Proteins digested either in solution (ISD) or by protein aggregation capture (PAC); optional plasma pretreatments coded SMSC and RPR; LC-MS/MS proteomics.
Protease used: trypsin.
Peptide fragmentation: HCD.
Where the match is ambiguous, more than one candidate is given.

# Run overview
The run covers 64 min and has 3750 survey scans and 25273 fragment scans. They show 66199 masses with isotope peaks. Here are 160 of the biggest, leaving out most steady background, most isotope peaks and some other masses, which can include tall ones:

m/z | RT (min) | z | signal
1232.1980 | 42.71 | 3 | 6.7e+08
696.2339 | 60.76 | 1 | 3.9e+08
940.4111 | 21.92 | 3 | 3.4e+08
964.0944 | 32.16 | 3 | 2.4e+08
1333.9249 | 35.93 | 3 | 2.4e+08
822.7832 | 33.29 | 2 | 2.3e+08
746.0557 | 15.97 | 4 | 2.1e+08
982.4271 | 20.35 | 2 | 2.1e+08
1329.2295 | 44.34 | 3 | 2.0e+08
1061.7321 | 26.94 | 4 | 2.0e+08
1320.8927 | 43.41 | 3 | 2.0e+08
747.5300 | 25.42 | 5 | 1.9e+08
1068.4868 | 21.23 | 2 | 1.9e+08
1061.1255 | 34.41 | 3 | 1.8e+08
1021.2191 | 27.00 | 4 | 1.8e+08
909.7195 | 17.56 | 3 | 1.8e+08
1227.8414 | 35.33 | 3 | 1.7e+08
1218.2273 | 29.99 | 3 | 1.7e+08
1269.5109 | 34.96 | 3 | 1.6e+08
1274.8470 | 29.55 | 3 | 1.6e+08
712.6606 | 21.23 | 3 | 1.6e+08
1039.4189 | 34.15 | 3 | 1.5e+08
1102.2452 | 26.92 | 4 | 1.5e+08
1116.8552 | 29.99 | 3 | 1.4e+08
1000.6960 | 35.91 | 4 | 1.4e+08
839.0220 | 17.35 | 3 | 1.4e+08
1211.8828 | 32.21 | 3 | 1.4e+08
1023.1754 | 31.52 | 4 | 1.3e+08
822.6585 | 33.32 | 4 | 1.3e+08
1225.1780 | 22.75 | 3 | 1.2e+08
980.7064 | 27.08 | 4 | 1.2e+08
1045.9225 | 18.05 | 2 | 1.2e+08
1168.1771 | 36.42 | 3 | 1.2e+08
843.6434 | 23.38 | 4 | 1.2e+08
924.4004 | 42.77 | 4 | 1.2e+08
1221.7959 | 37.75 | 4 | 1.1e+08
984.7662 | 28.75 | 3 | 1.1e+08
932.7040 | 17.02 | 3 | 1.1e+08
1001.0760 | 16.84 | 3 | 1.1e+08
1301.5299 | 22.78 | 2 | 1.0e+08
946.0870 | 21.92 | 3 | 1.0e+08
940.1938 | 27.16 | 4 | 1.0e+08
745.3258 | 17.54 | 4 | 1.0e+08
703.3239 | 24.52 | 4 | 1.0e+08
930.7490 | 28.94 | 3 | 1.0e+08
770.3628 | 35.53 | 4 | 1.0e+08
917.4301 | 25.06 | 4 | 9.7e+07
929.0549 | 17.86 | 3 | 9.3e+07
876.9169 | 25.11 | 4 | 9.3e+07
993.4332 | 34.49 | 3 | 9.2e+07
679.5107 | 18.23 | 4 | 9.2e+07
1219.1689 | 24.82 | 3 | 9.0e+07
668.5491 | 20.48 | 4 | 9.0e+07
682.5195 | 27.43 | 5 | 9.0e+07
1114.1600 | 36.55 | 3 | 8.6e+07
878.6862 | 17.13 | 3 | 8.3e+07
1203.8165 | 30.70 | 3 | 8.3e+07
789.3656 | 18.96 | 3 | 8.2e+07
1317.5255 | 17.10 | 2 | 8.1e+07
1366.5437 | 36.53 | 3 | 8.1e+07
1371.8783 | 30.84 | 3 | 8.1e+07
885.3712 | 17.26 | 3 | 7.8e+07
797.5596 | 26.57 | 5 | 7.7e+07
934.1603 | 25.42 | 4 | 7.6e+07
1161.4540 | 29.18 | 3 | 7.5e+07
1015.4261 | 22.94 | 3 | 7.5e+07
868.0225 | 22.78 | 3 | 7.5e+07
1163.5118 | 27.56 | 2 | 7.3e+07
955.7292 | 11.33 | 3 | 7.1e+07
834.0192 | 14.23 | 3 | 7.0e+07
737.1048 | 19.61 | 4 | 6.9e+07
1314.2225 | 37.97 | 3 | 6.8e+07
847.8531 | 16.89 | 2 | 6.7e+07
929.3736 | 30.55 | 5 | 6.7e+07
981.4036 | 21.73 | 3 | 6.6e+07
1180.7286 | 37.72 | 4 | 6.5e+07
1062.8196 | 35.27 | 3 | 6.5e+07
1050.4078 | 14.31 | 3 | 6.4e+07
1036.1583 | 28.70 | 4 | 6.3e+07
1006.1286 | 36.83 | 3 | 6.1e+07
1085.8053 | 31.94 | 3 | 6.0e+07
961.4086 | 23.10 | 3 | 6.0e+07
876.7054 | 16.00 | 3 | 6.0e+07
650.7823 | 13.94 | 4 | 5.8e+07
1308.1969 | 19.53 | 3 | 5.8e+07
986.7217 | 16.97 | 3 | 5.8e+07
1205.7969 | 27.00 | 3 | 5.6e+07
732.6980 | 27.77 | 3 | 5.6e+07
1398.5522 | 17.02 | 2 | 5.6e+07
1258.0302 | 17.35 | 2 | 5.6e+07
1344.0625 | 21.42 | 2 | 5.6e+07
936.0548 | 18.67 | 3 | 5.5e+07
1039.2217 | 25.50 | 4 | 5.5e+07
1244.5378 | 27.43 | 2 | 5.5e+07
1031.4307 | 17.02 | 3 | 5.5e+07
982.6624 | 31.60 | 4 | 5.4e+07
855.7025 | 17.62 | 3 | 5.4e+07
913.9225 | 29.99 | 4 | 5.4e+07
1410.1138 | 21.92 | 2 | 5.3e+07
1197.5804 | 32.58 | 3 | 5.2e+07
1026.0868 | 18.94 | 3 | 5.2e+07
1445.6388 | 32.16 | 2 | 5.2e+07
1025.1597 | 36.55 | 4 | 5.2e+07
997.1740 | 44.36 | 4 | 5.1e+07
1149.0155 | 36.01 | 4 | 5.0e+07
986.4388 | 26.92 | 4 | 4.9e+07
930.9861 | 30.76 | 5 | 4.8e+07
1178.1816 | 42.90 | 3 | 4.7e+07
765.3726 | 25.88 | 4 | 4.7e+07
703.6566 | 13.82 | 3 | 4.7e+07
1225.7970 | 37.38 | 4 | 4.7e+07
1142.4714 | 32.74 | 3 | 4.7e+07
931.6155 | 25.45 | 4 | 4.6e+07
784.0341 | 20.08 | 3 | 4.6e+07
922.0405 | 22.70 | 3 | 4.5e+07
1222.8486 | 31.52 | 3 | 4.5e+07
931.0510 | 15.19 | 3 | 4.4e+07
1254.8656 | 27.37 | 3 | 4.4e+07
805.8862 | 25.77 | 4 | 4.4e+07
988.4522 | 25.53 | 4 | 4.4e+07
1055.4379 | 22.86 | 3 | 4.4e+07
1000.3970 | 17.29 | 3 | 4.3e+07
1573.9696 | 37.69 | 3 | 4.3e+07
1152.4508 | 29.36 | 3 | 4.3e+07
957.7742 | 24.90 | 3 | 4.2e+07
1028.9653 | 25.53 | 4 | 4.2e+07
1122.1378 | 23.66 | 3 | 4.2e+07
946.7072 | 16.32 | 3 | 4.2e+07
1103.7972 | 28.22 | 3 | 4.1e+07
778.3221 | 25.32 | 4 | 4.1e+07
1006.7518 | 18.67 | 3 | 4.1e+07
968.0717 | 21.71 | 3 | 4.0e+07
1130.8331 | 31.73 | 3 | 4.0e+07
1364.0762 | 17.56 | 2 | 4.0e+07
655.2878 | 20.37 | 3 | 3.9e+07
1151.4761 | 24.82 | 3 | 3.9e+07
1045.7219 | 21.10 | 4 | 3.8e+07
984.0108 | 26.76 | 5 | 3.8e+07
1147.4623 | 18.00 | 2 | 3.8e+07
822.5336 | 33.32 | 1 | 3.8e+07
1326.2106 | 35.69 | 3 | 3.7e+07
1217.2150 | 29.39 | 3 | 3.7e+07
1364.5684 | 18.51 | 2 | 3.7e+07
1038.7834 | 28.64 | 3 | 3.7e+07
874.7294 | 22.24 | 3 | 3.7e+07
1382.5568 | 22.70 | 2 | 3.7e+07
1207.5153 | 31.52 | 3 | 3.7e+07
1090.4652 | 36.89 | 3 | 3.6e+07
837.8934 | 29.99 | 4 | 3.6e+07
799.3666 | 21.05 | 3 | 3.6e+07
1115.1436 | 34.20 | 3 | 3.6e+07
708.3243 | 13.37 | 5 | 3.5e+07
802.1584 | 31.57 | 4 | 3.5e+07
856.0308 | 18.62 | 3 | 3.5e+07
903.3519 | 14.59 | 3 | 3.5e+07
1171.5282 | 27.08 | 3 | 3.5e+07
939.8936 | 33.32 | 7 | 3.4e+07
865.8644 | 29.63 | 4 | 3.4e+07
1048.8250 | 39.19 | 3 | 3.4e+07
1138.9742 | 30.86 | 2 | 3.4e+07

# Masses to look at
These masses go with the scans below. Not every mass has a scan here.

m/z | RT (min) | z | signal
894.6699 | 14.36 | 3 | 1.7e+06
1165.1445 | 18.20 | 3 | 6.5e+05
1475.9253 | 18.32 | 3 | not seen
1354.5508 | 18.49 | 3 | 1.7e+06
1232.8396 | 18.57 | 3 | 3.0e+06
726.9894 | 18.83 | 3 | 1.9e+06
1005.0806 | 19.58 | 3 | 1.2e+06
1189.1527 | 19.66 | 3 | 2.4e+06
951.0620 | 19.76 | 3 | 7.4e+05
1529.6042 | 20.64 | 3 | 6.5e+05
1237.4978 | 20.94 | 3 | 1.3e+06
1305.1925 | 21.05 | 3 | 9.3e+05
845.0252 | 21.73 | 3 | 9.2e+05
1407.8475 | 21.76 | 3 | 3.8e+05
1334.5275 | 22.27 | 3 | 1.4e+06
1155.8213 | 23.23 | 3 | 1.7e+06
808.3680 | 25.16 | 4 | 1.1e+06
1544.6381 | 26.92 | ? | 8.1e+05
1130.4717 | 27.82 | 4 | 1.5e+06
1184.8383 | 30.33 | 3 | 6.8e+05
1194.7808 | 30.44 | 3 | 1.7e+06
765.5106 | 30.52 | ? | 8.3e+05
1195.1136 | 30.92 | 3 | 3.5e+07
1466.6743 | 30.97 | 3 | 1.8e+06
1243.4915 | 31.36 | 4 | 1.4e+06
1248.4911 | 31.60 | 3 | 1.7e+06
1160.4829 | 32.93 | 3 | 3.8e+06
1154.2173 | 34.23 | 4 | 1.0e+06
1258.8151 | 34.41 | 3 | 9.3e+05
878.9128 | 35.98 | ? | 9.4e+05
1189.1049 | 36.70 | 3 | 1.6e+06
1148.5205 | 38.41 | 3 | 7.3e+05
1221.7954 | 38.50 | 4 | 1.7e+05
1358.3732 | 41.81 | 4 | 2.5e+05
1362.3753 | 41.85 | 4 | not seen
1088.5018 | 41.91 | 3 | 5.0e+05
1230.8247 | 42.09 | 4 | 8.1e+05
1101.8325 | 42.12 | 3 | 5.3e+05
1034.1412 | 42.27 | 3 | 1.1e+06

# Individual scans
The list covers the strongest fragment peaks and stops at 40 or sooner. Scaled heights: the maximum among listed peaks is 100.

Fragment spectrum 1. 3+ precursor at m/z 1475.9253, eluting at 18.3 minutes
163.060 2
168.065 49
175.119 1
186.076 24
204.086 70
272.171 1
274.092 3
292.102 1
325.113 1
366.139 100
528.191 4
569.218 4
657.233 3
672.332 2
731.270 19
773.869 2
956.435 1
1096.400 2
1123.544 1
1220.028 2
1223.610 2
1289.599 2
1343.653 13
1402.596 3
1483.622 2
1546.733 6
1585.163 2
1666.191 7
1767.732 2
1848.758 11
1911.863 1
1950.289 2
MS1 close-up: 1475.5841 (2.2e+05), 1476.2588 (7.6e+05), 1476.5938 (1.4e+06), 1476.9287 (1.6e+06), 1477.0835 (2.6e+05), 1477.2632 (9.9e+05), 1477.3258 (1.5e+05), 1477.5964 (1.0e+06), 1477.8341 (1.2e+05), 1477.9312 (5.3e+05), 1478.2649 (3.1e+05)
Suggested sequence: no confident match

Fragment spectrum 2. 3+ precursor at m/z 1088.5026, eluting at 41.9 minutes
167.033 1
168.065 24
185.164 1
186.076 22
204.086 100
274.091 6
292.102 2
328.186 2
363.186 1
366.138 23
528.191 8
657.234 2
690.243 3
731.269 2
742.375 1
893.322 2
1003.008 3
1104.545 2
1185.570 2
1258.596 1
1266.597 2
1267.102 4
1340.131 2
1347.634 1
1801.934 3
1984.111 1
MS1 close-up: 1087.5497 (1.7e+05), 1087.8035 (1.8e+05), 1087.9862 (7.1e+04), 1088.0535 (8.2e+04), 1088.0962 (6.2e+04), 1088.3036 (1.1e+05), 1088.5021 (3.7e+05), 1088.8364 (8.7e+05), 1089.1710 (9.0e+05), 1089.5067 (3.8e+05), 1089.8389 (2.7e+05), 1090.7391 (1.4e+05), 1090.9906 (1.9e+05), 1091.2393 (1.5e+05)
Suggested sequence: VIDLWDLAQSANLTDK with an N-glycan of about 1461 Da, composition not settled, taking the precursor as the M+1 isotope peak [probable, 90%]
Matched peaks: {"HexNAc oxonium": 204.086, "HexNAc-2H2O oxonium": 168.065, "HexHexNAc oxonium": 366.138, "HexNAc-H2O oxonium": 186.076, "Hex2HexNAc oxonium": 528.191, "Y4^2 13C": 1267.102, "Y0": 1801.934, "Y1^2": 1003.008, "Y4^2": 1266.597, "b_3": 328.186, "Y2^2": 1104.545, "Y3^2": 1185.570, "y_3": 363.186, "a_2": 185.164, "Y5^2": 1347.634, "b_6": 742.375}

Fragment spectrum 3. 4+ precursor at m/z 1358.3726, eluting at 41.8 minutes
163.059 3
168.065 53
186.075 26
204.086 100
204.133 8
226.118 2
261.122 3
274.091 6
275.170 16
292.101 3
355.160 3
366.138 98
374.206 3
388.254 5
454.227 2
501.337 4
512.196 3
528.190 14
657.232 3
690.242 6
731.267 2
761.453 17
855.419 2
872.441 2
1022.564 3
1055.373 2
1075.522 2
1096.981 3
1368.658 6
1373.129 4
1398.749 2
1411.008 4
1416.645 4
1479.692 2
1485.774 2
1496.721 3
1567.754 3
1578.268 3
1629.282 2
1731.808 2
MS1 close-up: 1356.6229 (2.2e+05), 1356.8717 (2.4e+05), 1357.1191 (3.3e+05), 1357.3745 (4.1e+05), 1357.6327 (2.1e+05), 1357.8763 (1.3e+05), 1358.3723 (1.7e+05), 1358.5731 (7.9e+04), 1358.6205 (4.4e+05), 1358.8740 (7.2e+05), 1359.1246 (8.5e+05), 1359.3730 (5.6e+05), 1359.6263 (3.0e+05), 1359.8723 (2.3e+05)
Suggested sequence: unidentified

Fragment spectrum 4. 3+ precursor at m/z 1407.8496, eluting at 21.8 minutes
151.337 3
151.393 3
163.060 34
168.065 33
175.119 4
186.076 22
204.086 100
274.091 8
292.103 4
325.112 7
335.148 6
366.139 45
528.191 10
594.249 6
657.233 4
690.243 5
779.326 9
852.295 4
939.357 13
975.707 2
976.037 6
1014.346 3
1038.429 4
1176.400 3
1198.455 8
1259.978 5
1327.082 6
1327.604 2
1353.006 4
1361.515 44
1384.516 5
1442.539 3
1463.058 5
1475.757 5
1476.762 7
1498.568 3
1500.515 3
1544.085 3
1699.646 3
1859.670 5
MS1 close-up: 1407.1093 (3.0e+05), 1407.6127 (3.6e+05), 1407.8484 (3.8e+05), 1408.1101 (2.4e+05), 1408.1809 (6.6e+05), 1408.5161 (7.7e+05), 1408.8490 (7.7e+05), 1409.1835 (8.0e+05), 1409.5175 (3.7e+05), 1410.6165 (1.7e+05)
Suggested sequence: ENSSEIC(+57.02)SNNGEC(+57.02)VC(+57.02)GQC(+57.02)VC(+57.02)R plus an N-glycan near 1703 Da; its composition is open [probable, 90%]
Matched peaks: {"HexNAc oxonium": 204.086, "HexHexNAc oxonium": 366.139, "Y1^2": 1361.515, "HexNAc-2H2O oxonium": 168.065, "HexNAc-H2O oxonium": 186.076, "y_7": 939.357, "Hex2HexNAc oxonium": 528.191, "y_6": 779.326, "y_9": 1198.455, "Y2^3 13C": 976.037, "y_2": 335.148, "y_4": 594.249, "Y2^2": 1463.058, "Y0^2": 1259.978, "y_11": 1384.516, "y_15": 1859.670, "y_1": 175.119, "y_8": 1038.429, "y_12": 1498.568, "y_14": 1699.646, "Y3^2": 1544.085, "Y2^3": 975.707}

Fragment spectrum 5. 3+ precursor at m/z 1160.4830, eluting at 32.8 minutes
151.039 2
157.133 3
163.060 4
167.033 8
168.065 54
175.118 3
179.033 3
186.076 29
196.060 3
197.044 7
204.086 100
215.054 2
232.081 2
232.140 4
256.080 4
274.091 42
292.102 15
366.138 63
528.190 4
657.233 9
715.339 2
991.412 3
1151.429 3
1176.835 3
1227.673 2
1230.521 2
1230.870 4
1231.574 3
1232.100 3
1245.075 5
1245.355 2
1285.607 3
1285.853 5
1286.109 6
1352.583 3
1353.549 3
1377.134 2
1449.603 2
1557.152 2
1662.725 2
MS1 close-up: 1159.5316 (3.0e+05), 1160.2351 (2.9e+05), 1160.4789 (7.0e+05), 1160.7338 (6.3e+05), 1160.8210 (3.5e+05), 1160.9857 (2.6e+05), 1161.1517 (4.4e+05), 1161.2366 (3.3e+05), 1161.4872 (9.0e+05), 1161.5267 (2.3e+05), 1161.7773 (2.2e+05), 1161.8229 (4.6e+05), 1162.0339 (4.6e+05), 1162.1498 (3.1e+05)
Suggested sequence: ALSC(+57.02)QTLAAGYYHTEC(+57.02)VSGC(+57.02)VC(+57.02)PDGLM(+15.99)DDGR [possible, 60%]
Matched peaks: {"y_2": 232.140, "y_1": 175.118, "y_9": 991.412, "a_2": 157.133, "y_7-64": 715.339}

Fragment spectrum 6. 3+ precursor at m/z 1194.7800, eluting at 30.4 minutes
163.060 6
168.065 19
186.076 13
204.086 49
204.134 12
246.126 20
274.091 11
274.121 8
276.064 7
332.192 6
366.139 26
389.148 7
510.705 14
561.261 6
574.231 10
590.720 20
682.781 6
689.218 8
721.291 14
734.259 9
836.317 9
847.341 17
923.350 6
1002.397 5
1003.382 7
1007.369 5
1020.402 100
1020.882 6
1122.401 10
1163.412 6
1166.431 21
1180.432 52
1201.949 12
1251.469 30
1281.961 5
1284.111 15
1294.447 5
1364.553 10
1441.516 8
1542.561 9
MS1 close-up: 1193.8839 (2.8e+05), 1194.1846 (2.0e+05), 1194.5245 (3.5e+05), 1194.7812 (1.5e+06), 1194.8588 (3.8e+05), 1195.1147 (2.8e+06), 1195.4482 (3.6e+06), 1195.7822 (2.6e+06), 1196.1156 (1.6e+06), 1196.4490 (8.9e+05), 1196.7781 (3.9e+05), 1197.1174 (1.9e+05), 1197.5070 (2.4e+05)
Suggested sequence: C(+57.02)IDGQC(+57.02)IC(+57.02)DDGFTGEDC(+57.02)SQLAC(+57.02)PSDC(+57.02)NDQGK [confident, 99%]
Matched peaks: {"y_9": 1020.402, "y_10": 1180.432, "y_11": 1251.469, "y_10^2": 590.720, "a_2": 246.126, "b_7": 847.341, "y_9^2": 510.705, "y_6": 721.291, "y_2": 204.134, "y_12": 1364.553, "b_9": 1122.401, "b_5": 574.231, "b_6": 734.259, "y_7": 836.317, "b_13": 1542.561, "b_2": 274.121, "b_12": 1441.516, "internal PSDC(+57.02)ND": 689.218, "b_3": 389.148, "y_9-17": 1003.382, "internal C(+57.02)D": 276.064, "y_12^2": 682.781, "y_5": 561.261, "y_8": 923.350, "y_3": 332.192, "y_18^2": 1020.882, "y_10-17": 1163.412, "b_8": 1007.369, "y_9-18": 1002.397, "b_11": 1294.447}

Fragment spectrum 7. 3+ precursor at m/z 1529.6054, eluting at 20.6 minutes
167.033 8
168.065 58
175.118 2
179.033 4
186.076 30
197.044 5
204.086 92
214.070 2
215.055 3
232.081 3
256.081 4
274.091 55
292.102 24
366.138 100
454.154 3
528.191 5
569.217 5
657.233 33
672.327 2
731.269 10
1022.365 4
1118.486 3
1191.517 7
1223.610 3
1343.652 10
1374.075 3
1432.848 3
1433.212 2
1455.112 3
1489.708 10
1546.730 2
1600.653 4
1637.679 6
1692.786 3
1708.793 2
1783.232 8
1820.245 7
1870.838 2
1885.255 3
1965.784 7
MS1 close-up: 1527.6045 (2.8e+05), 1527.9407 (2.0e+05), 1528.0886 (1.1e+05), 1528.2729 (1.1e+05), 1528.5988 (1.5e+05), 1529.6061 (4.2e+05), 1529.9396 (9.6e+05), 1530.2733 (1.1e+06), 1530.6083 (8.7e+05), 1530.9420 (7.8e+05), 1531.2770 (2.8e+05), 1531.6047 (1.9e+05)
Suggested sequence: no confident match

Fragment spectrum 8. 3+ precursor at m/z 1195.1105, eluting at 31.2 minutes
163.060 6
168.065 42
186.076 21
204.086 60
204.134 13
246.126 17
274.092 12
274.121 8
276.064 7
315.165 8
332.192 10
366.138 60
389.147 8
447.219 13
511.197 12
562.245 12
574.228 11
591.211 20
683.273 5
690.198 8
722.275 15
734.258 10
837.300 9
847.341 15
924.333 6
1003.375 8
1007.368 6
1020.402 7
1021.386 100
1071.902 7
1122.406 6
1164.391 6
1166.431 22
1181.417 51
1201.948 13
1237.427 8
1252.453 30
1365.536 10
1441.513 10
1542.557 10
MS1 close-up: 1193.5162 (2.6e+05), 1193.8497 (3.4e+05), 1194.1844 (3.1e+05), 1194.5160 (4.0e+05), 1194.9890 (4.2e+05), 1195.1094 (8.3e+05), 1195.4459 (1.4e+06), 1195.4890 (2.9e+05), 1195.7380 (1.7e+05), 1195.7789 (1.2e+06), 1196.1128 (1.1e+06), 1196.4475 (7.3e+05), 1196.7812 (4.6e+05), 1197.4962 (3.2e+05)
Compared with scan 6, this peptide measures about 0.99 Da heavier. Recurring here: that scan's b_6, b_7, b_8, b_9, b_12, b_13, y_2 and y_3. Shifted by that mass: that scan's y_5 to 562.245, y_6 to 722.275, y_7 to 837.300, y_8 to 924.333, y_9 to 1021.386.
Suggested sequence: C(+57.02)IDGQC(+57.02)IC(+57.02)DDGFTGEDC(+57.02)SQLAC(+57.02)PSDC(+57.02)N(+0.98)DQGK [confident, 99%]
Matched peaks: {"y_9": 1021.386, "y_10": 1181.417, "y_11": 1252.453, "y_10^2": 591.211, "a_2": 246.126, "b_7": 847.341, "y_6": 722.275, "y_4": 447.219, "y_2": 204.134, "y_5": 562.245, "y_9^2": 511.197, "b_5": 574.228, "b_13": 1542.557, "y_12": 1365.536, "y_3": 332.192, "b_12": 1441.513, "b_6": 734.258, "y_7": 837.300, "b_2": 274.121, "y_3-17": 315.165, "b_10": 1237.427, "b_3": 389.147, "internal PSDC(+57.02)N(+0.98)D": 690.198, "y_9-18": 1003.375, "internal C(+57.02)D": 276.064, "y_19^2": 1071.902, "b_9": 1122.406, "b_8": 1007.368, "y_8": 924.333, "y_10-17": 1164.391, "y_12^2": 683.273}

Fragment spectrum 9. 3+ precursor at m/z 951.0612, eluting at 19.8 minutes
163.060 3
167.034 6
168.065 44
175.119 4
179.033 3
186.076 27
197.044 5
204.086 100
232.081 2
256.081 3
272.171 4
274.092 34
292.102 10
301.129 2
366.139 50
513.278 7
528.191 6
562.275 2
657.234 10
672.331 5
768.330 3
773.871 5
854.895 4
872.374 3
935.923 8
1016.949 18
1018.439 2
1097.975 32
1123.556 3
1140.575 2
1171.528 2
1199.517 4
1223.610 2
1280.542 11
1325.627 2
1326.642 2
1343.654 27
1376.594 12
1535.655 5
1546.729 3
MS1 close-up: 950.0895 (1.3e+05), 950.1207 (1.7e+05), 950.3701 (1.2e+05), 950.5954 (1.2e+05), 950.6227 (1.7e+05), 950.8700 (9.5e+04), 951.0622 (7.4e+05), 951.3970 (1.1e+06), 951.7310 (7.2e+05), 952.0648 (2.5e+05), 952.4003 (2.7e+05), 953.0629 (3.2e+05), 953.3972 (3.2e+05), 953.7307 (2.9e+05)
Suggested sequence: unidentified

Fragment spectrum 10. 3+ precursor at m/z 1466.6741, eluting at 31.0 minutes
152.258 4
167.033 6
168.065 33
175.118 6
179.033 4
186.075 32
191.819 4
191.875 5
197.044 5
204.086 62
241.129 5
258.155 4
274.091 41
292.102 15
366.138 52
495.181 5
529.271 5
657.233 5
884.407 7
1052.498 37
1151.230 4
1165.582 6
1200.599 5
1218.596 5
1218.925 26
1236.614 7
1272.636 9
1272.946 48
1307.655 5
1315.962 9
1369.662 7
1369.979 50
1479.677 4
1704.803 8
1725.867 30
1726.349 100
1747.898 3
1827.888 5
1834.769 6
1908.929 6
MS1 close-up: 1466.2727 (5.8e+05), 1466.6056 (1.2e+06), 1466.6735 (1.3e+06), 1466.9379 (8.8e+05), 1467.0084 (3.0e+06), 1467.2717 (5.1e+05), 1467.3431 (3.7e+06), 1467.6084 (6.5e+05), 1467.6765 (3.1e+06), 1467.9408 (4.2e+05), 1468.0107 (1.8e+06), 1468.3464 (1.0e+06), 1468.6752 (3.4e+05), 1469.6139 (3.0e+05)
Suggested sequence: not identified

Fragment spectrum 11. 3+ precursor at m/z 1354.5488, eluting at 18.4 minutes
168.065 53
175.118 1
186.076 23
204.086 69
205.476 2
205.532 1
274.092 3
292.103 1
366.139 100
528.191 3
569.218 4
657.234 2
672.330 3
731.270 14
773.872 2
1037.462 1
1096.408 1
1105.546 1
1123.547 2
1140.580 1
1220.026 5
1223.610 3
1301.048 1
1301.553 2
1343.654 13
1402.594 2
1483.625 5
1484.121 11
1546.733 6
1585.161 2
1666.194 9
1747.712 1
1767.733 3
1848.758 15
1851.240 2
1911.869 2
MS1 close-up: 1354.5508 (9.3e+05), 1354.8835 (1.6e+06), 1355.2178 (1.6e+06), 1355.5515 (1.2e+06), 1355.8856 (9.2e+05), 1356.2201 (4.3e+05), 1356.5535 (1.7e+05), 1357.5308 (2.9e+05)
Suggested sequence: none found

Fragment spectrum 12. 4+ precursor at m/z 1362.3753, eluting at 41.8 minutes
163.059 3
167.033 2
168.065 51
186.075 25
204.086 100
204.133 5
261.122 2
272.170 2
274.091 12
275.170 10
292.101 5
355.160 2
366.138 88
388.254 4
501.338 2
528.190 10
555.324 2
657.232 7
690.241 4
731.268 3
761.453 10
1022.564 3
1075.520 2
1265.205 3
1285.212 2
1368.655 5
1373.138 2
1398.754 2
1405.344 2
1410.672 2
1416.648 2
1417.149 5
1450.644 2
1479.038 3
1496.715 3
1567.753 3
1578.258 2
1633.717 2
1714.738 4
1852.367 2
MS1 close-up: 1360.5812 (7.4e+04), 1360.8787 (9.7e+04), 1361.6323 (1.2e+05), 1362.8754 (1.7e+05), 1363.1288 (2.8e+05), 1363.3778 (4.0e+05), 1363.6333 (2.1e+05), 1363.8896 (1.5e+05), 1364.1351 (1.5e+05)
Suggested sequence: unknown

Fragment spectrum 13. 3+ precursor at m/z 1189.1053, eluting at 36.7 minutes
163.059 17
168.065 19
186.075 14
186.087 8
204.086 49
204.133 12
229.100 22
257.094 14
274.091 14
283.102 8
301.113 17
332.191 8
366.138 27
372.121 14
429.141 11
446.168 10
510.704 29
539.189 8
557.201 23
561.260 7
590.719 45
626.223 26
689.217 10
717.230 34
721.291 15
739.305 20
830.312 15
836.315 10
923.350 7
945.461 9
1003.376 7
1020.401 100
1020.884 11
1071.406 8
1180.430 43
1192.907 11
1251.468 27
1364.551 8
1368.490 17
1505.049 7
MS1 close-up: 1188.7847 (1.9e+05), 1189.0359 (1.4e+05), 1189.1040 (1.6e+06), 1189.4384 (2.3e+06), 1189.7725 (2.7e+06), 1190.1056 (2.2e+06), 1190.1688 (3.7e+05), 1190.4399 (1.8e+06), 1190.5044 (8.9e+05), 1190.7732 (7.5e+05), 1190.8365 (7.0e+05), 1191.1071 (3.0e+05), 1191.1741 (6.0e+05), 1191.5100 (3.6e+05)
Compared with scan 6, the neutral mass is about 17.02 Da lighter. Recurring here: that scan's y_8, y_9, y_9^2, y_10, y_10^2, y_11, y_12 and y_18^2. Moved by the same mass: that scan's b_2 to 257.094, b_3 to 372.121, b_5 to 557.201, b_6 to 717.230, b_7 to 830.312.
Suggested sequence: C(+39.99)IDGQC(+57.02)IC(+57.02)DDGFTGEDC(+57.02)SQLAC(+57.02)PSDC(+57.02)NDQGK [likely, 75%]
Matched peaks: {"y_9": 1020.401, "y_10^2": 590.719, "y_10": 1180.430, "b_6": 717.230, "y_9^2": 510.704, "y_11": 1251.468, "b_5": 557.201, "a_2": 229.100, "internal DGQ": 301.113, "y_24^2": 1368.490, "y_6": 721.291, "b_7": 830.312, "b_2": 257.094, "b_3": 372.121, "y_2": 204.133, "b_4": 429.141, "y_18^2": 1020.884, "internal PSDC(+57.02)ND": 689.217, "y_7": 836.315, "y_12": 1364.551, "y_3": 332.191, "internal GQ": 186.087, "y_19^2": 1071.406, "b_5-18": 539.189, "y_8": 923.350, "y_5": 561.260, "y_9-17": 1003.376, "y_26^2": 1505.049}

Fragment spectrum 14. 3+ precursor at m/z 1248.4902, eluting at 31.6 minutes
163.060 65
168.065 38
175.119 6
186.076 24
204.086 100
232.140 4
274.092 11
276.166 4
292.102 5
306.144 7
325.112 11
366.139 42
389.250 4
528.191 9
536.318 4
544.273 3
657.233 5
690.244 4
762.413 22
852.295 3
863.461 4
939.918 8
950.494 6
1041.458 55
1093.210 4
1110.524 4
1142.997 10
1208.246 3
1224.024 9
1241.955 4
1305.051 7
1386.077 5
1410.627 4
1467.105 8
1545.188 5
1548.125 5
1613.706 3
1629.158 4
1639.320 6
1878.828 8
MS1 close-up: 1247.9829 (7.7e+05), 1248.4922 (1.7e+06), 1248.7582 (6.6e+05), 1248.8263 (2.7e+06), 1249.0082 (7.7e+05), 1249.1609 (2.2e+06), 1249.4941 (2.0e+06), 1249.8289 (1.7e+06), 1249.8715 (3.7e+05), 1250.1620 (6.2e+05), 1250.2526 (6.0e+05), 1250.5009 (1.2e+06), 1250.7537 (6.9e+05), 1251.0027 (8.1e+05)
Suggested sequence: TGFYGENC(+57.02)STPEFLTR with an N-glycan of about 1865 Da, composition not settled [probable, 90%]
Matched peaks: {"HexNAc oxonium": 204.086, "Y1^2": 1041.458, "HexHexNAc oxonium": 366.139, "HexNAc-2H2O oxonium": 168.065, "HexNAc-H2O oxonium": 186.076, "y_6": 762.413, "Y2^2": 1142.997, "Y3^2": 1224.024, "Hex2HexNAc oxonium": 528.191, "Y0": 1878.828, "Y0^2": 939.918, "Y4^2": 1305.051, "b_3": 306.144, "y_8": 950.494, "y_1": 175.119, "Y5^2": 1386.077, "y_9": 1110.524, "y_4": 536.318, "y_2": 276.166, "y_7": 863.461, "y_12": 1410.627, "y_3": 389.250}

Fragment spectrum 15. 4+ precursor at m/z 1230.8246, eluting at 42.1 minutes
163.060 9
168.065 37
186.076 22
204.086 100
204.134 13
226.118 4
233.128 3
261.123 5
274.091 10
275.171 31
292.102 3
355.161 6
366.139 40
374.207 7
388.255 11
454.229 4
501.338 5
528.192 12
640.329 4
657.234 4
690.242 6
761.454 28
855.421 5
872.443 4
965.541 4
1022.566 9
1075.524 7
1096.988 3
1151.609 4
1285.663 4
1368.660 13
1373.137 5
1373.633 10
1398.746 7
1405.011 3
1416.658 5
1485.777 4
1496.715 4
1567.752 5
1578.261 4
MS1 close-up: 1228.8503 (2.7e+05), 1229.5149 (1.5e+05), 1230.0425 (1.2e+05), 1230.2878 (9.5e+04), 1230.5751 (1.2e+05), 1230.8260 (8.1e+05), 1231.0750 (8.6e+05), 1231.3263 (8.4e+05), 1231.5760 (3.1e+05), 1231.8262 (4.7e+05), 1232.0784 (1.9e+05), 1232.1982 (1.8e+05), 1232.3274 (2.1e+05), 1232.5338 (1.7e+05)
Suggested sequence: unknown

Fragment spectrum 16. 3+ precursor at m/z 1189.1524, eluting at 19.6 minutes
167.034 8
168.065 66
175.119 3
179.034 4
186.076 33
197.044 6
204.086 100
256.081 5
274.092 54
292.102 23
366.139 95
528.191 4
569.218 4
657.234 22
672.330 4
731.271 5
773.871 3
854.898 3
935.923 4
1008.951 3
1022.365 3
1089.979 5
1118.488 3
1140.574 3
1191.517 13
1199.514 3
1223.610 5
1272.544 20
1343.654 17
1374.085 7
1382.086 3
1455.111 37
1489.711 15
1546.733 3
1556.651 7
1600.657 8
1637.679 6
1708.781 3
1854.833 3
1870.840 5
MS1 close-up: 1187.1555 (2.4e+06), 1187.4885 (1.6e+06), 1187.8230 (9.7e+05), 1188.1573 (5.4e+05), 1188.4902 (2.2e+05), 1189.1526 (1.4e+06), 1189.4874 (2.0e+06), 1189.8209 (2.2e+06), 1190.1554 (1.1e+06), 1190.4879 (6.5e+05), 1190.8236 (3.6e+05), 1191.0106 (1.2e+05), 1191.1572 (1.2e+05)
Suggested sequence: no confident match

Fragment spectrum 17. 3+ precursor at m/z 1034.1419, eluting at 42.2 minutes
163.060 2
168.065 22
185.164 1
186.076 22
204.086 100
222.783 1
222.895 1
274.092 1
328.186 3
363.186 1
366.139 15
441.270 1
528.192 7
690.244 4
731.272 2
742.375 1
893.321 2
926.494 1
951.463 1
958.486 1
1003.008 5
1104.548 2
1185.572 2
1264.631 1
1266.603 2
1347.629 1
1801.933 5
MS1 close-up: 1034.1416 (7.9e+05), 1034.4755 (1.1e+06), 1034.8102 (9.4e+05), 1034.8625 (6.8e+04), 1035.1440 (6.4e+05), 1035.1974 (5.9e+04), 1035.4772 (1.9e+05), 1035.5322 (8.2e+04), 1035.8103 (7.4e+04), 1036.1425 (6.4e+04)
Suggested sequence: VIDLWDLAQSAN(+1298.48)LTDK [probable, 90%]
Matched peaks: {"HexNAc oxonium": 204.086, "HexNAc-H2O oxonium": 186.076, "HexNAc-2H2O oxonium": 168.065, "HexHexNAc oxonium": 366.139, "Hex2HexNAc oxonium": 528.192, "Y1^2": 1003.008, "Y0": 1801.933, "b_3": 328.186, "Y2^2": 1104.548, "Y4^2": 1266.603, "Y3^2": 1185.572, "b_4": 441.270, "b_6": 742.375, "y_3": 363.186, "Y5^2": 1347.629, "a_2": 185.164, "b_8": 926.494}

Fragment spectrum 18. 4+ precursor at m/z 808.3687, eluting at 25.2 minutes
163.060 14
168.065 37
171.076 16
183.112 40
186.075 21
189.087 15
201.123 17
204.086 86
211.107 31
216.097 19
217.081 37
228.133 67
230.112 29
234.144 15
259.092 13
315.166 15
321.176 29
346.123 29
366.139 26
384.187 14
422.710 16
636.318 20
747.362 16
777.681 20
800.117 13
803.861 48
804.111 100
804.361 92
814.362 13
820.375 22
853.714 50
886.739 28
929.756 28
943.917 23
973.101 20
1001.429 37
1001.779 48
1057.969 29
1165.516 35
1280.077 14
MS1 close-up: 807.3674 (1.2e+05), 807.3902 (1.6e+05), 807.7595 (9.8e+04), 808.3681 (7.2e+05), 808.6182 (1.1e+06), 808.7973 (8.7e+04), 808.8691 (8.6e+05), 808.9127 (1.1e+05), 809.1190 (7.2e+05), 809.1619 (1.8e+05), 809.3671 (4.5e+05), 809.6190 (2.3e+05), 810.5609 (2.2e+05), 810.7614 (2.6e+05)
Suggested sequence: LNSEEVTQSQLDSC(+57.02)TSHDGHQQLSEVSSK [probable, 90%]
Matched peaks: {"precursor-17^4": 804.111, "precursor-17^4 13C": 804.361, "b_2": 228.133, "y_23^3": 853.714, "precursor-18^4": 803.861, "y_27^3": 1001.779, "internal VT-18": 183.112, "internal SE": 217.081, "y_18^2": 1001.429, "y_21^2": 1165.516, "b_2-17": 211.107, "y_19^2": 1057.969, "internal TQ": 230.112, "y_3": 321.176, "internal SEE": 346.123, "y_25^3": 929.756, "y_24^3": 886.739, "y_17^2": 943.917, "y_6": 636.318, "internal QS": 216.097, "internal VT": 201.123, "internal TS-18": 171.076, "internal TS": 189.087, "y_2": 234.144, "b_3": 315.166, "y_23^2": 1280.077, "internal EE": 259.092}

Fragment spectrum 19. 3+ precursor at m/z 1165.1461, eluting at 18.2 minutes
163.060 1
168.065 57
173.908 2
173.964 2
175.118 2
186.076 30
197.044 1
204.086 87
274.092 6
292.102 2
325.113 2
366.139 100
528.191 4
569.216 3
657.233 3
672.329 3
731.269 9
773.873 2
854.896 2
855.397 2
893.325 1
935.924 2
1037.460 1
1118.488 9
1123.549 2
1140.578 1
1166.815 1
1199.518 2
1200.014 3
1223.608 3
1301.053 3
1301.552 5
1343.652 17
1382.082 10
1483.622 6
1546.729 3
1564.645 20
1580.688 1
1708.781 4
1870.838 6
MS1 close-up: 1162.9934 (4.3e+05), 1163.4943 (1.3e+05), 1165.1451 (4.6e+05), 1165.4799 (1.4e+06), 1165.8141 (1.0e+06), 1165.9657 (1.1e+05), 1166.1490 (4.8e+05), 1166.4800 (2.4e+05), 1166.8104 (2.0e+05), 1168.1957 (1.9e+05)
Suggested sequence: unidentified

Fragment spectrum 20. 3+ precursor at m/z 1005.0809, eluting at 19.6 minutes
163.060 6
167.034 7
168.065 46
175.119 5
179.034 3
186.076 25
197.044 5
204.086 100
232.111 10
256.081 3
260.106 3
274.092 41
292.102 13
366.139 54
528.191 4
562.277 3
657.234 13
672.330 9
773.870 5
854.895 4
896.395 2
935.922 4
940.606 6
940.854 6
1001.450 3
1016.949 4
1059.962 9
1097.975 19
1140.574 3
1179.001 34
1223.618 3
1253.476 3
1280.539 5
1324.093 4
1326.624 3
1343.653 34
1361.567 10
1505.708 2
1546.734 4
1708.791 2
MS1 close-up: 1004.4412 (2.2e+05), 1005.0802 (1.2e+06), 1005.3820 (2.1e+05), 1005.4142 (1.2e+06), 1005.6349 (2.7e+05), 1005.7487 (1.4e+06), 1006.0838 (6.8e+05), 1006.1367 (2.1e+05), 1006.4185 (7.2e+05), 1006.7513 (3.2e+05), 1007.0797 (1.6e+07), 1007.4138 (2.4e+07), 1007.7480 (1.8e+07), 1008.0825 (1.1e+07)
Suggested sequence: no reliable match

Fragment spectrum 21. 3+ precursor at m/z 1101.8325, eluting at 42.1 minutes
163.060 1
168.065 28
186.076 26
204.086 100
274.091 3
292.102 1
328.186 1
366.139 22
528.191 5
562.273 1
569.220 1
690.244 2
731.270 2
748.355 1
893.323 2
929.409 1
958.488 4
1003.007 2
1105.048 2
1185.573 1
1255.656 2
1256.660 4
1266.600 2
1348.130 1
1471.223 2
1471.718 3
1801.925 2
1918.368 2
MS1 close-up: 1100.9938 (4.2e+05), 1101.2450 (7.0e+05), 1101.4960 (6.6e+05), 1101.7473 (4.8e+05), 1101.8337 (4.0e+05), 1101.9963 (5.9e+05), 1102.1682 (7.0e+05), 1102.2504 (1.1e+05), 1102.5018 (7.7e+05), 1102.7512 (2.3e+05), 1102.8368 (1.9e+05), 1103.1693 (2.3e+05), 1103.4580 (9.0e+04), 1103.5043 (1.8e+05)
Suggested sequence: unidentified

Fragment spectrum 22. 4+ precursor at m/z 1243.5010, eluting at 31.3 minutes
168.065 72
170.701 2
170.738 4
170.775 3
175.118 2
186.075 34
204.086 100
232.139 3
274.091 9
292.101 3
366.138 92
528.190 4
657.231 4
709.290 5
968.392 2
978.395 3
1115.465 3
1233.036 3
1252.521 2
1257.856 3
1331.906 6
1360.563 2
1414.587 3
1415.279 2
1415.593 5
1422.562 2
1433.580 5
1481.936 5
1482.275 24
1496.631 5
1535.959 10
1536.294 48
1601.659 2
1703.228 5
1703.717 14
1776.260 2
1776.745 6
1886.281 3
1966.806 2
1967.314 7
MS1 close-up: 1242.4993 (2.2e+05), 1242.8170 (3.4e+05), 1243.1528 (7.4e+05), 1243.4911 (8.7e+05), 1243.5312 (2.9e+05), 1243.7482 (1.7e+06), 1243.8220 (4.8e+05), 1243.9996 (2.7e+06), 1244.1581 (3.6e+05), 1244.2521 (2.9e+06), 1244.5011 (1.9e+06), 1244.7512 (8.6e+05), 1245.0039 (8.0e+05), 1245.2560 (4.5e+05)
Suggested sequence: no confident match

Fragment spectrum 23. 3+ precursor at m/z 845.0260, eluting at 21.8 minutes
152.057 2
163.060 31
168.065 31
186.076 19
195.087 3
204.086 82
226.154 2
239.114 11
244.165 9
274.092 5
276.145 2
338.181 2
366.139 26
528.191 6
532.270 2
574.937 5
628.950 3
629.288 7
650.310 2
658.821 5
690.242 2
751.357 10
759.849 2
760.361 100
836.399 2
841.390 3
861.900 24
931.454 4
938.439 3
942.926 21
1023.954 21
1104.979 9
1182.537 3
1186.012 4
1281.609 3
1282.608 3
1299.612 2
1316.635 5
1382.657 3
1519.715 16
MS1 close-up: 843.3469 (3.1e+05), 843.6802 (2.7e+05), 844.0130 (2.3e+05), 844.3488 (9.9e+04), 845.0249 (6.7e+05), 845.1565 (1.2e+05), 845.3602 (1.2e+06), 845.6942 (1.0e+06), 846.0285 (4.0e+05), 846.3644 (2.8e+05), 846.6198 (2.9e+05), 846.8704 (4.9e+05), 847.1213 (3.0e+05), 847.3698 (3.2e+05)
Suggested sequence: HTVFWNSSNPK carrying about 1216 Da of N-glycan of unsettled composition [probable, 90%]
Matched peaks: {"Y1^2": 760.361, "HexNAc oxonium": 204.086, "HexNAc-2H2O oxonium": 168.065, "HexHexNAc oxonium": 366.139, "Y2^2": 861.900, "Y3^2": 942.926, "Y4^2": 1023.954, "HexNAc-H2O oxonium": 186.076, "Y1": 1519.715, "b_2": 239.114, "Y5^2": 1104.979, "y_2": 244.165, "y_6-17": 629.288, "Hex2HexNAc oxonium": 528.191, "Y2^3": 574.937, "Y0": 1316.635, "Y0^2": 658.821, "Y3^3": 628.950, "b_3": 338.181, "y_2-18": 226.154, "y_5": 532.270}

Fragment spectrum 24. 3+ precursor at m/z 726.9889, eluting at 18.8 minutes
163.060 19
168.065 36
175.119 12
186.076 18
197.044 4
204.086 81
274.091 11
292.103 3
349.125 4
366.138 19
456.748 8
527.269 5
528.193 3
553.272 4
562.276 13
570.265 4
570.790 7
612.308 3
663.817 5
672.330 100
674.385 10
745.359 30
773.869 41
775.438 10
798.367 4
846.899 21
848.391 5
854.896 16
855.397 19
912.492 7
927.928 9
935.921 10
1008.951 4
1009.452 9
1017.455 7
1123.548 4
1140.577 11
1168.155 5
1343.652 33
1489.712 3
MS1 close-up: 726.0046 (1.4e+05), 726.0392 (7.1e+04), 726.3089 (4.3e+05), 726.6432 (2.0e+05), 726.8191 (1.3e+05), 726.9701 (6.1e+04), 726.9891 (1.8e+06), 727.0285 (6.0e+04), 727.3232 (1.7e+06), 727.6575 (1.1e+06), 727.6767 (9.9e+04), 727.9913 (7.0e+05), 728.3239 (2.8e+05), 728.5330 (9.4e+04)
Suggested sequence: NNHTASILDR carrying about 1038 Da of N-glycan of unsettled composition [probable, 90%]
Matched peaks: {"Y1^2": 672.330, "HexNAc oxonium": 204.086, "Y2^2": 773.869, "HexNAc-2H2O oxonium": 168.065, "Y1": 1343.652, "Y1+Fuc^2": 745.359, "Y2+Fuc^2": 846.899, "Y3^2 13C": 855.397, "HexHexNAc oxonium": 366.138, "HexNAc-H2O oxonium": 186.076, "Y3^2": 854.896, "y_1": 175.119, "Y0": 1140.577, "y_7": 775.438, "Y4^2": 935.921, "y_6": 674.385, "y_8^2": 456.748, "Y0^2": 570.790, "y_8": 912.492, "b_3-17": 349.125, "Y3^3": 570.265, "Y1+Fuc": 1489.712, "Hex2HexNAc oxonium": 528.193}

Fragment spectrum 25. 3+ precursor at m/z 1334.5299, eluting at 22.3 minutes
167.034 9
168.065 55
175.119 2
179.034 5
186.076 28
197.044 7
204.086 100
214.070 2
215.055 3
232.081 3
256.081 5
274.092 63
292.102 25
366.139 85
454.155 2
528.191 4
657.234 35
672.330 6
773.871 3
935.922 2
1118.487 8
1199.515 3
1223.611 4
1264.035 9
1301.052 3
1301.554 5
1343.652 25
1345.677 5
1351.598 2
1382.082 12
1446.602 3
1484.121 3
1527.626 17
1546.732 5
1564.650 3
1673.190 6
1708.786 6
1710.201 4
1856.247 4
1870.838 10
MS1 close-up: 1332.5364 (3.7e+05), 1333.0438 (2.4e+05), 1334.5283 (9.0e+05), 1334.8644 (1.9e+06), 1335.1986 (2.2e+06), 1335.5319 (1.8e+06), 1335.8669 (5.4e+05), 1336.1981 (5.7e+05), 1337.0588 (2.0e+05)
Suggested sequence: not identified

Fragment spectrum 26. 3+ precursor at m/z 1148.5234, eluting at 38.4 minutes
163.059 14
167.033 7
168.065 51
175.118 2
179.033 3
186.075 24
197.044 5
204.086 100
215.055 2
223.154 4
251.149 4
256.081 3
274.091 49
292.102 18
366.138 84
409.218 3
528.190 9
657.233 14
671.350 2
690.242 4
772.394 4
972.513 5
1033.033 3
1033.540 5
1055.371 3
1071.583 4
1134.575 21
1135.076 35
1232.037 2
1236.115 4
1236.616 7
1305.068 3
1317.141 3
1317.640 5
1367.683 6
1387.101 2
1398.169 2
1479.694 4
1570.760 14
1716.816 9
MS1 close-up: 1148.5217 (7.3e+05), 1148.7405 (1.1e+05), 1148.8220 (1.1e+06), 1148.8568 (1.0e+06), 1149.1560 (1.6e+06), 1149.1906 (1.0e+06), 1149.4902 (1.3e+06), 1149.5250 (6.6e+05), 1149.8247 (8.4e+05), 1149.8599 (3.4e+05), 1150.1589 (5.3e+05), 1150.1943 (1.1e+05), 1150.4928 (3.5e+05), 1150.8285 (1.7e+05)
Suggested sequence: HLDLSNNSLVSLTYVSFR with an N-glycan of about 1378 Da, composition not settled [probable, 90%]
Matched peaks: {"HexNAc oxonium": 204.086, "HexHexNAc oxonium": 366.138, "HexNAc-2H2O oxonium": 168.065, "Y1^2 13C": 1135.076, "HexNAc-H2O oxonium": 186.075, "Y1^2": 1134.575, "Hex2HexNAc oxonium": 528.190, "Y2^2 13C": 1236.616, "Y3^2 13C": 1317.640, "y_8": 972.513, "Y0^2 13C": 1033.540, "b_2": 251.149, "Y2^2": 1236.115, "y_9": 1071.583, "y_6": 772.394, "a_2": 223.154, "y_3": 409.218, "Y3^2": 1317.141, "Y0^2": 1033.033, "y_1": 175.118, "y_5": 671.350, "Y4^2": 1398.169}

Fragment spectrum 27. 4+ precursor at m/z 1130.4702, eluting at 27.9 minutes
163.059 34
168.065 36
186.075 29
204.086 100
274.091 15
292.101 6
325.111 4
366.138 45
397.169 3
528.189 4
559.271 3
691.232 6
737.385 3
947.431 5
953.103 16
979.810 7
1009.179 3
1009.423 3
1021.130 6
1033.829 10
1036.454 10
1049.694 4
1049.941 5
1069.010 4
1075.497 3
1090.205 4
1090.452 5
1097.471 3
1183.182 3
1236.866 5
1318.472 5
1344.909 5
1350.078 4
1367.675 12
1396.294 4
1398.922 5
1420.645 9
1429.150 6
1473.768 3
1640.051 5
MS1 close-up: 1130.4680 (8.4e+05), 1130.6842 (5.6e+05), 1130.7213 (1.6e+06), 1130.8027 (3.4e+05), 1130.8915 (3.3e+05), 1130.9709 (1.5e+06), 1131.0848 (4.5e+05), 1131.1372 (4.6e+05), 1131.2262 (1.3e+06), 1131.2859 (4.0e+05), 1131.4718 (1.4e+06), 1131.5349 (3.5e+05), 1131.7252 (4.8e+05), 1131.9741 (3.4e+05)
Suggested sequence: no confident match

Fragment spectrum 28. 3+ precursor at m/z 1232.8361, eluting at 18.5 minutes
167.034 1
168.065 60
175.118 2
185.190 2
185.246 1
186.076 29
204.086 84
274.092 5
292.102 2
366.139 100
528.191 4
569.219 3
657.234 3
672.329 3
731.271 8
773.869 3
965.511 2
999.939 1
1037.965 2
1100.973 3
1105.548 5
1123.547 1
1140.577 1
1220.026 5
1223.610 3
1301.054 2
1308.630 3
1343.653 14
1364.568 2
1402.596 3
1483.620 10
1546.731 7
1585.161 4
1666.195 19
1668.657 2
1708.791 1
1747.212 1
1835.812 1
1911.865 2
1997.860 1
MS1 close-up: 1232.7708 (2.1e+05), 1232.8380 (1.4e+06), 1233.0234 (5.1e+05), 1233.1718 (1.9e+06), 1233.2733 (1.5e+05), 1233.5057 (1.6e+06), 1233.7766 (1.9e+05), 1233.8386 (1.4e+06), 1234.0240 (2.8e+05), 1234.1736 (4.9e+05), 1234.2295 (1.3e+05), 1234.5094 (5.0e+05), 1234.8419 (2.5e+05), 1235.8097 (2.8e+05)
Suggested sequence: no reliable match

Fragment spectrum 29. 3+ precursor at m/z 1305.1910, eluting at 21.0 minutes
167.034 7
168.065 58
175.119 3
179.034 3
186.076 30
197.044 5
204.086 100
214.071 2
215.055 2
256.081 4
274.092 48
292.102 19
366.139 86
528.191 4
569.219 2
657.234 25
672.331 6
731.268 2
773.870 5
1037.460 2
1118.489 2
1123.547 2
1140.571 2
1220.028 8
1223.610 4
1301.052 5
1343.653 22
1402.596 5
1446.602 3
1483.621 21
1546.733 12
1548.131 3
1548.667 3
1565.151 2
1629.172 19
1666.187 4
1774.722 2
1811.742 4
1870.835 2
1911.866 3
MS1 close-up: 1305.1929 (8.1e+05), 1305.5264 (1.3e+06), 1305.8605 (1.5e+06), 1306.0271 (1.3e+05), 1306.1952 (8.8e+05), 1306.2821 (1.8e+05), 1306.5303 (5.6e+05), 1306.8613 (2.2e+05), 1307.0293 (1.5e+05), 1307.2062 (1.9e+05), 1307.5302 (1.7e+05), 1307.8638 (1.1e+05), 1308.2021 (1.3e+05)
Suggested sequence: unknown

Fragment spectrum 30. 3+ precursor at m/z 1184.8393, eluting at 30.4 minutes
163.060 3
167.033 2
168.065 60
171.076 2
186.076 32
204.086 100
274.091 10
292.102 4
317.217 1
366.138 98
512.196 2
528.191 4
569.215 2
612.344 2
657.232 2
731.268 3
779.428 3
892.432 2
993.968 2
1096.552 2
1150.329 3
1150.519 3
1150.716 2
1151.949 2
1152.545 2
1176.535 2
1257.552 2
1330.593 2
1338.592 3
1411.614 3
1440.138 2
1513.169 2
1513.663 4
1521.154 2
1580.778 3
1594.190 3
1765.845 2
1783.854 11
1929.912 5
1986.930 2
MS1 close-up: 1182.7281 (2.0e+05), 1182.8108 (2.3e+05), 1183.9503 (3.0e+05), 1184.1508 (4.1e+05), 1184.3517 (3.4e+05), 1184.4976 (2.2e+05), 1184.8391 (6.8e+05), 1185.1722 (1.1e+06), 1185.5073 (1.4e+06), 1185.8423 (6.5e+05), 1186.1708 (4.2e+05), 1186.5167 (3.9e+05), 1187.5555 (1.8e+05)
Suggested sequence: EAGNITTDGYEILGK carrying about 1972 Da of N-glycan of unsettled composition [probable, 90%]
Matched peaks: {"HexNAc oxonium": 204.086, "HexHexNAc oxonium": 366.138, "HexNAc-2H2O oxonium": 168.065, "HexNAc-H2O oxonium": 186.076, "Y1": 1783.854, "Y1+Fuc": 1929.912, "Hex2HexNAc oxonium": 528.191, "y_7": 779.428, "Y0": 1580.778, "y_10": 1096.552, "Y2": 1986.930, "Y1^2": 892.432, "HexHexNAcFuc oxonium": 512.196, "Y2^2": 993.968, "y_3": 317.217}

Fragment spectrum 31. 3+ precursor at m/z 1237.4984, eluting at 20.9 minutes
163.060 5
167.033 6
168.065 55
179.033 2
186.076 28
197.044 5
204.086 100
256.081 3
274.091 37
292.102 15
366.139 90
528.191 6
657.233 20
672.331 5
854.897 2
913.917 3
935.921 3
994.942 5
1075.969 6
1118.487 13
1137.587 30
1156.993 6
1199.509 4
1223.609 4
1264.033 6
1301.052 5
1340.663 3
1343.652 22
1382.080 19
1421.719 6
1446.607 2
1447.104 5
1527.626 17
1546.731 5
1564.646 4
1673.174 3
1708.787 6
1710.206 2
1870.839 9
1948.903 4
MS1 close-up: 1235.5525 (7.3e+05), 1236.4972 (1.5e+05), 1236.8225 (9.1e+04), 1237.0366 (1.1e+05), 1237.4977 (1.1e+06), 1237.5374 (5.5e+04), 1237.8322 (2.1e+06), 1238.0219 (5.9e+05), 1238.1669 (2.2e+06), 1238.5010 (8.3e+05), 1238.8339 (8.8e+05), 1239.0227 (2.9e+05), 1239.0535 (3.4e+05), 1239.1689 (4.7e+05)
Suggested sequence: unassigned

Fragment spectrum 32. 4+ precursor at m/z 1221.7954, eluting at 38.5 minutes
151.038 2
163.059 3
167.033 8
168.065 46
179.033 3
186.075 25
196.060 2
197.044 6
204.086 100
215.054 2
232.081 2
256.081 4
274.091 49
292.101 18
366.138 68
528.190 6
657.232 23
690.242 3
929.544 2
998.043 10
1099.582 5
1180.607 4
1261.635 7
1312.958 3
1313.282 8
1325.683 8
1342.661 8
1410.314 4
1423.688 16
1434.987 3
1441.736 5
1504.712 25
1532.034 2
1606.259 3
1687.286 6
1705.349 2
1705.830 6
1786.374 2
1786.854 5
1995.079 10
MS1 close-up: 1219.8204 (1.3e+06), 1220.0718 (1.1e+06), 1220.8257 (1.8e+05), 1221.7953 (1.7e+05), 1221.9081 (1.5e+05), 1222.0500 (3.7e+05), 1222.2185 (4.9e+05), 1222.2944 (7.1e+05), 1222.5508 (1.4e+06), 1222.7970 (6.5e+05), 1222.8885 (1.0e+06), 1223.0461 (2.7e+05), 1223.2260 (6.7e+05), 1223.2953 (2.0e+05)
Suggested sequence: not identified

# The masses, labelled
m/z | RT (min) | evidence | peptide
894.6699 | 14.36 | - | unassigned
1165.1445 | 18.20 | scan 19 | unassigned
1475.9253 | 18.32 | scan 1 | unassigned
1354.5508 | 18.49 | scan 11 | unassigned
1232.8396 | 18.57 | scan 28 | unassigned
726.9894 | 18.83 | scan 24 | NNHTASILDR with an N-glycan of about 1038 Da, composition not settled
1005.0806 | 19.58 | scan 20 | unassigned
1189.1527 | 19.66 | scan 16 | unassigned
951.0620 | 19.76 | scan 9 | unassigned
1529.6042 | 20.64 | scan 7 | unassigned
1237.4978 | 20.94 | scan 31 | unassigned
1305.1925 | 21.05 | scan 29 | unassigned
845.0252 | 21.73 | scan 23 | HTVFWNSSNPK, glycosylated (about 1216 Da of glycan, composition uncertain)
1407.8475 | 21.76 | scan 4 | ENSSEIC(+57.02)SNNGEC(+57.02)VC(+57.02)GQC(+57.02)VC(+57.02)R plus an N-glycan near 1703 Da; its composition is open
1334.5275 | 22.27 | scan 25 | unassigned
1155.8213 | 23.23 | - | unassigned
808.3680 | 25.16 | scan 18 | LNSEEVTQSQLDSC(+57.02)TSHDGHQQLSEVSSK
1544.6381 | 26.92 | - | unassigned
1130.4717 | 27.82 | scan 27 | unassigned
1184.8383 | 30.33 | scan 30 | EAGNITTDGYEILGK carrying about 1972 Da of N-glycan of unsettled composition
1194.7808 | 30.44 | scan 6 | C(+57.02)IDGQC(+57.02)IC(+57.02)DDGFTGEDC(+57.02)SQLAC(+57.02)PSDC(+57.02)NDQGK
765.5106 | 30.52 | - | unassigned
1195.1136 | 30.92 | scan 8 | C(+57.02)IDGQC(+57.02)IC(+57.02)DDGFTGEDC(+57.02)SQLAC(+57.02)PSDC(+57.02)N(+0.98)DQGK
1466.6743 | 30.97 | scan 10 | unassigned
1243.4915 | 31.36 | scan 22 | unassigned
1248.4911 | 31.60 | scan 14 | TGFYGENC(+57.02)STPEFLTR, glycosylated (about 1865 Da of glycan, composition uncertain)
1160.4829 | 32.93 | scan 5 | ALSC(+57.02)QTLAAGYYHTEC(+57.02)VSGC(+57.02)VC(+57.02)PDGLM(+15.99)DDGR (uncertain)
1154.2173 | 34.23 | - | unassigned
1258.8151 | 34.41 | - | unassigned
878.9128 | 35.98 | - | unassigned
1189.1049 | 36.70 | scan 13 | C(+39.99)IDGQC(+57.02)IC(+57.02)DDGFTGEDC(+57.02)SQLAC(+57.02)PSDC(+57.02)NDQGK (uncertain)
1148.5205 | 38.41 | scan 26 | HLDLSNNSLVSLTYVSFR carrying about 1378 Da of N-glycan of unsettled composition
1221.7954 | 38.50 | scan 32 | unassigned
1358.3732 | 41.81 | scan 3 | unassigned
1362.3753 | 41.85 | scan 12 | unassigned
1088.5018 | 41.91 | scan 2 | VIDLWDLAQSANLTDK carrying about 1461 Da of N-glycan of unsettled composition, taking the precursor as the M+1 isotope peak
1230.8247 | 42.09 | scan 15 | unassigned
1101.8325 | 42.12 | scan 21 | unassigned
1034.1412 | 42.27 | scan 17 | VIDLWDLAQSAN(+1298.48)LTDK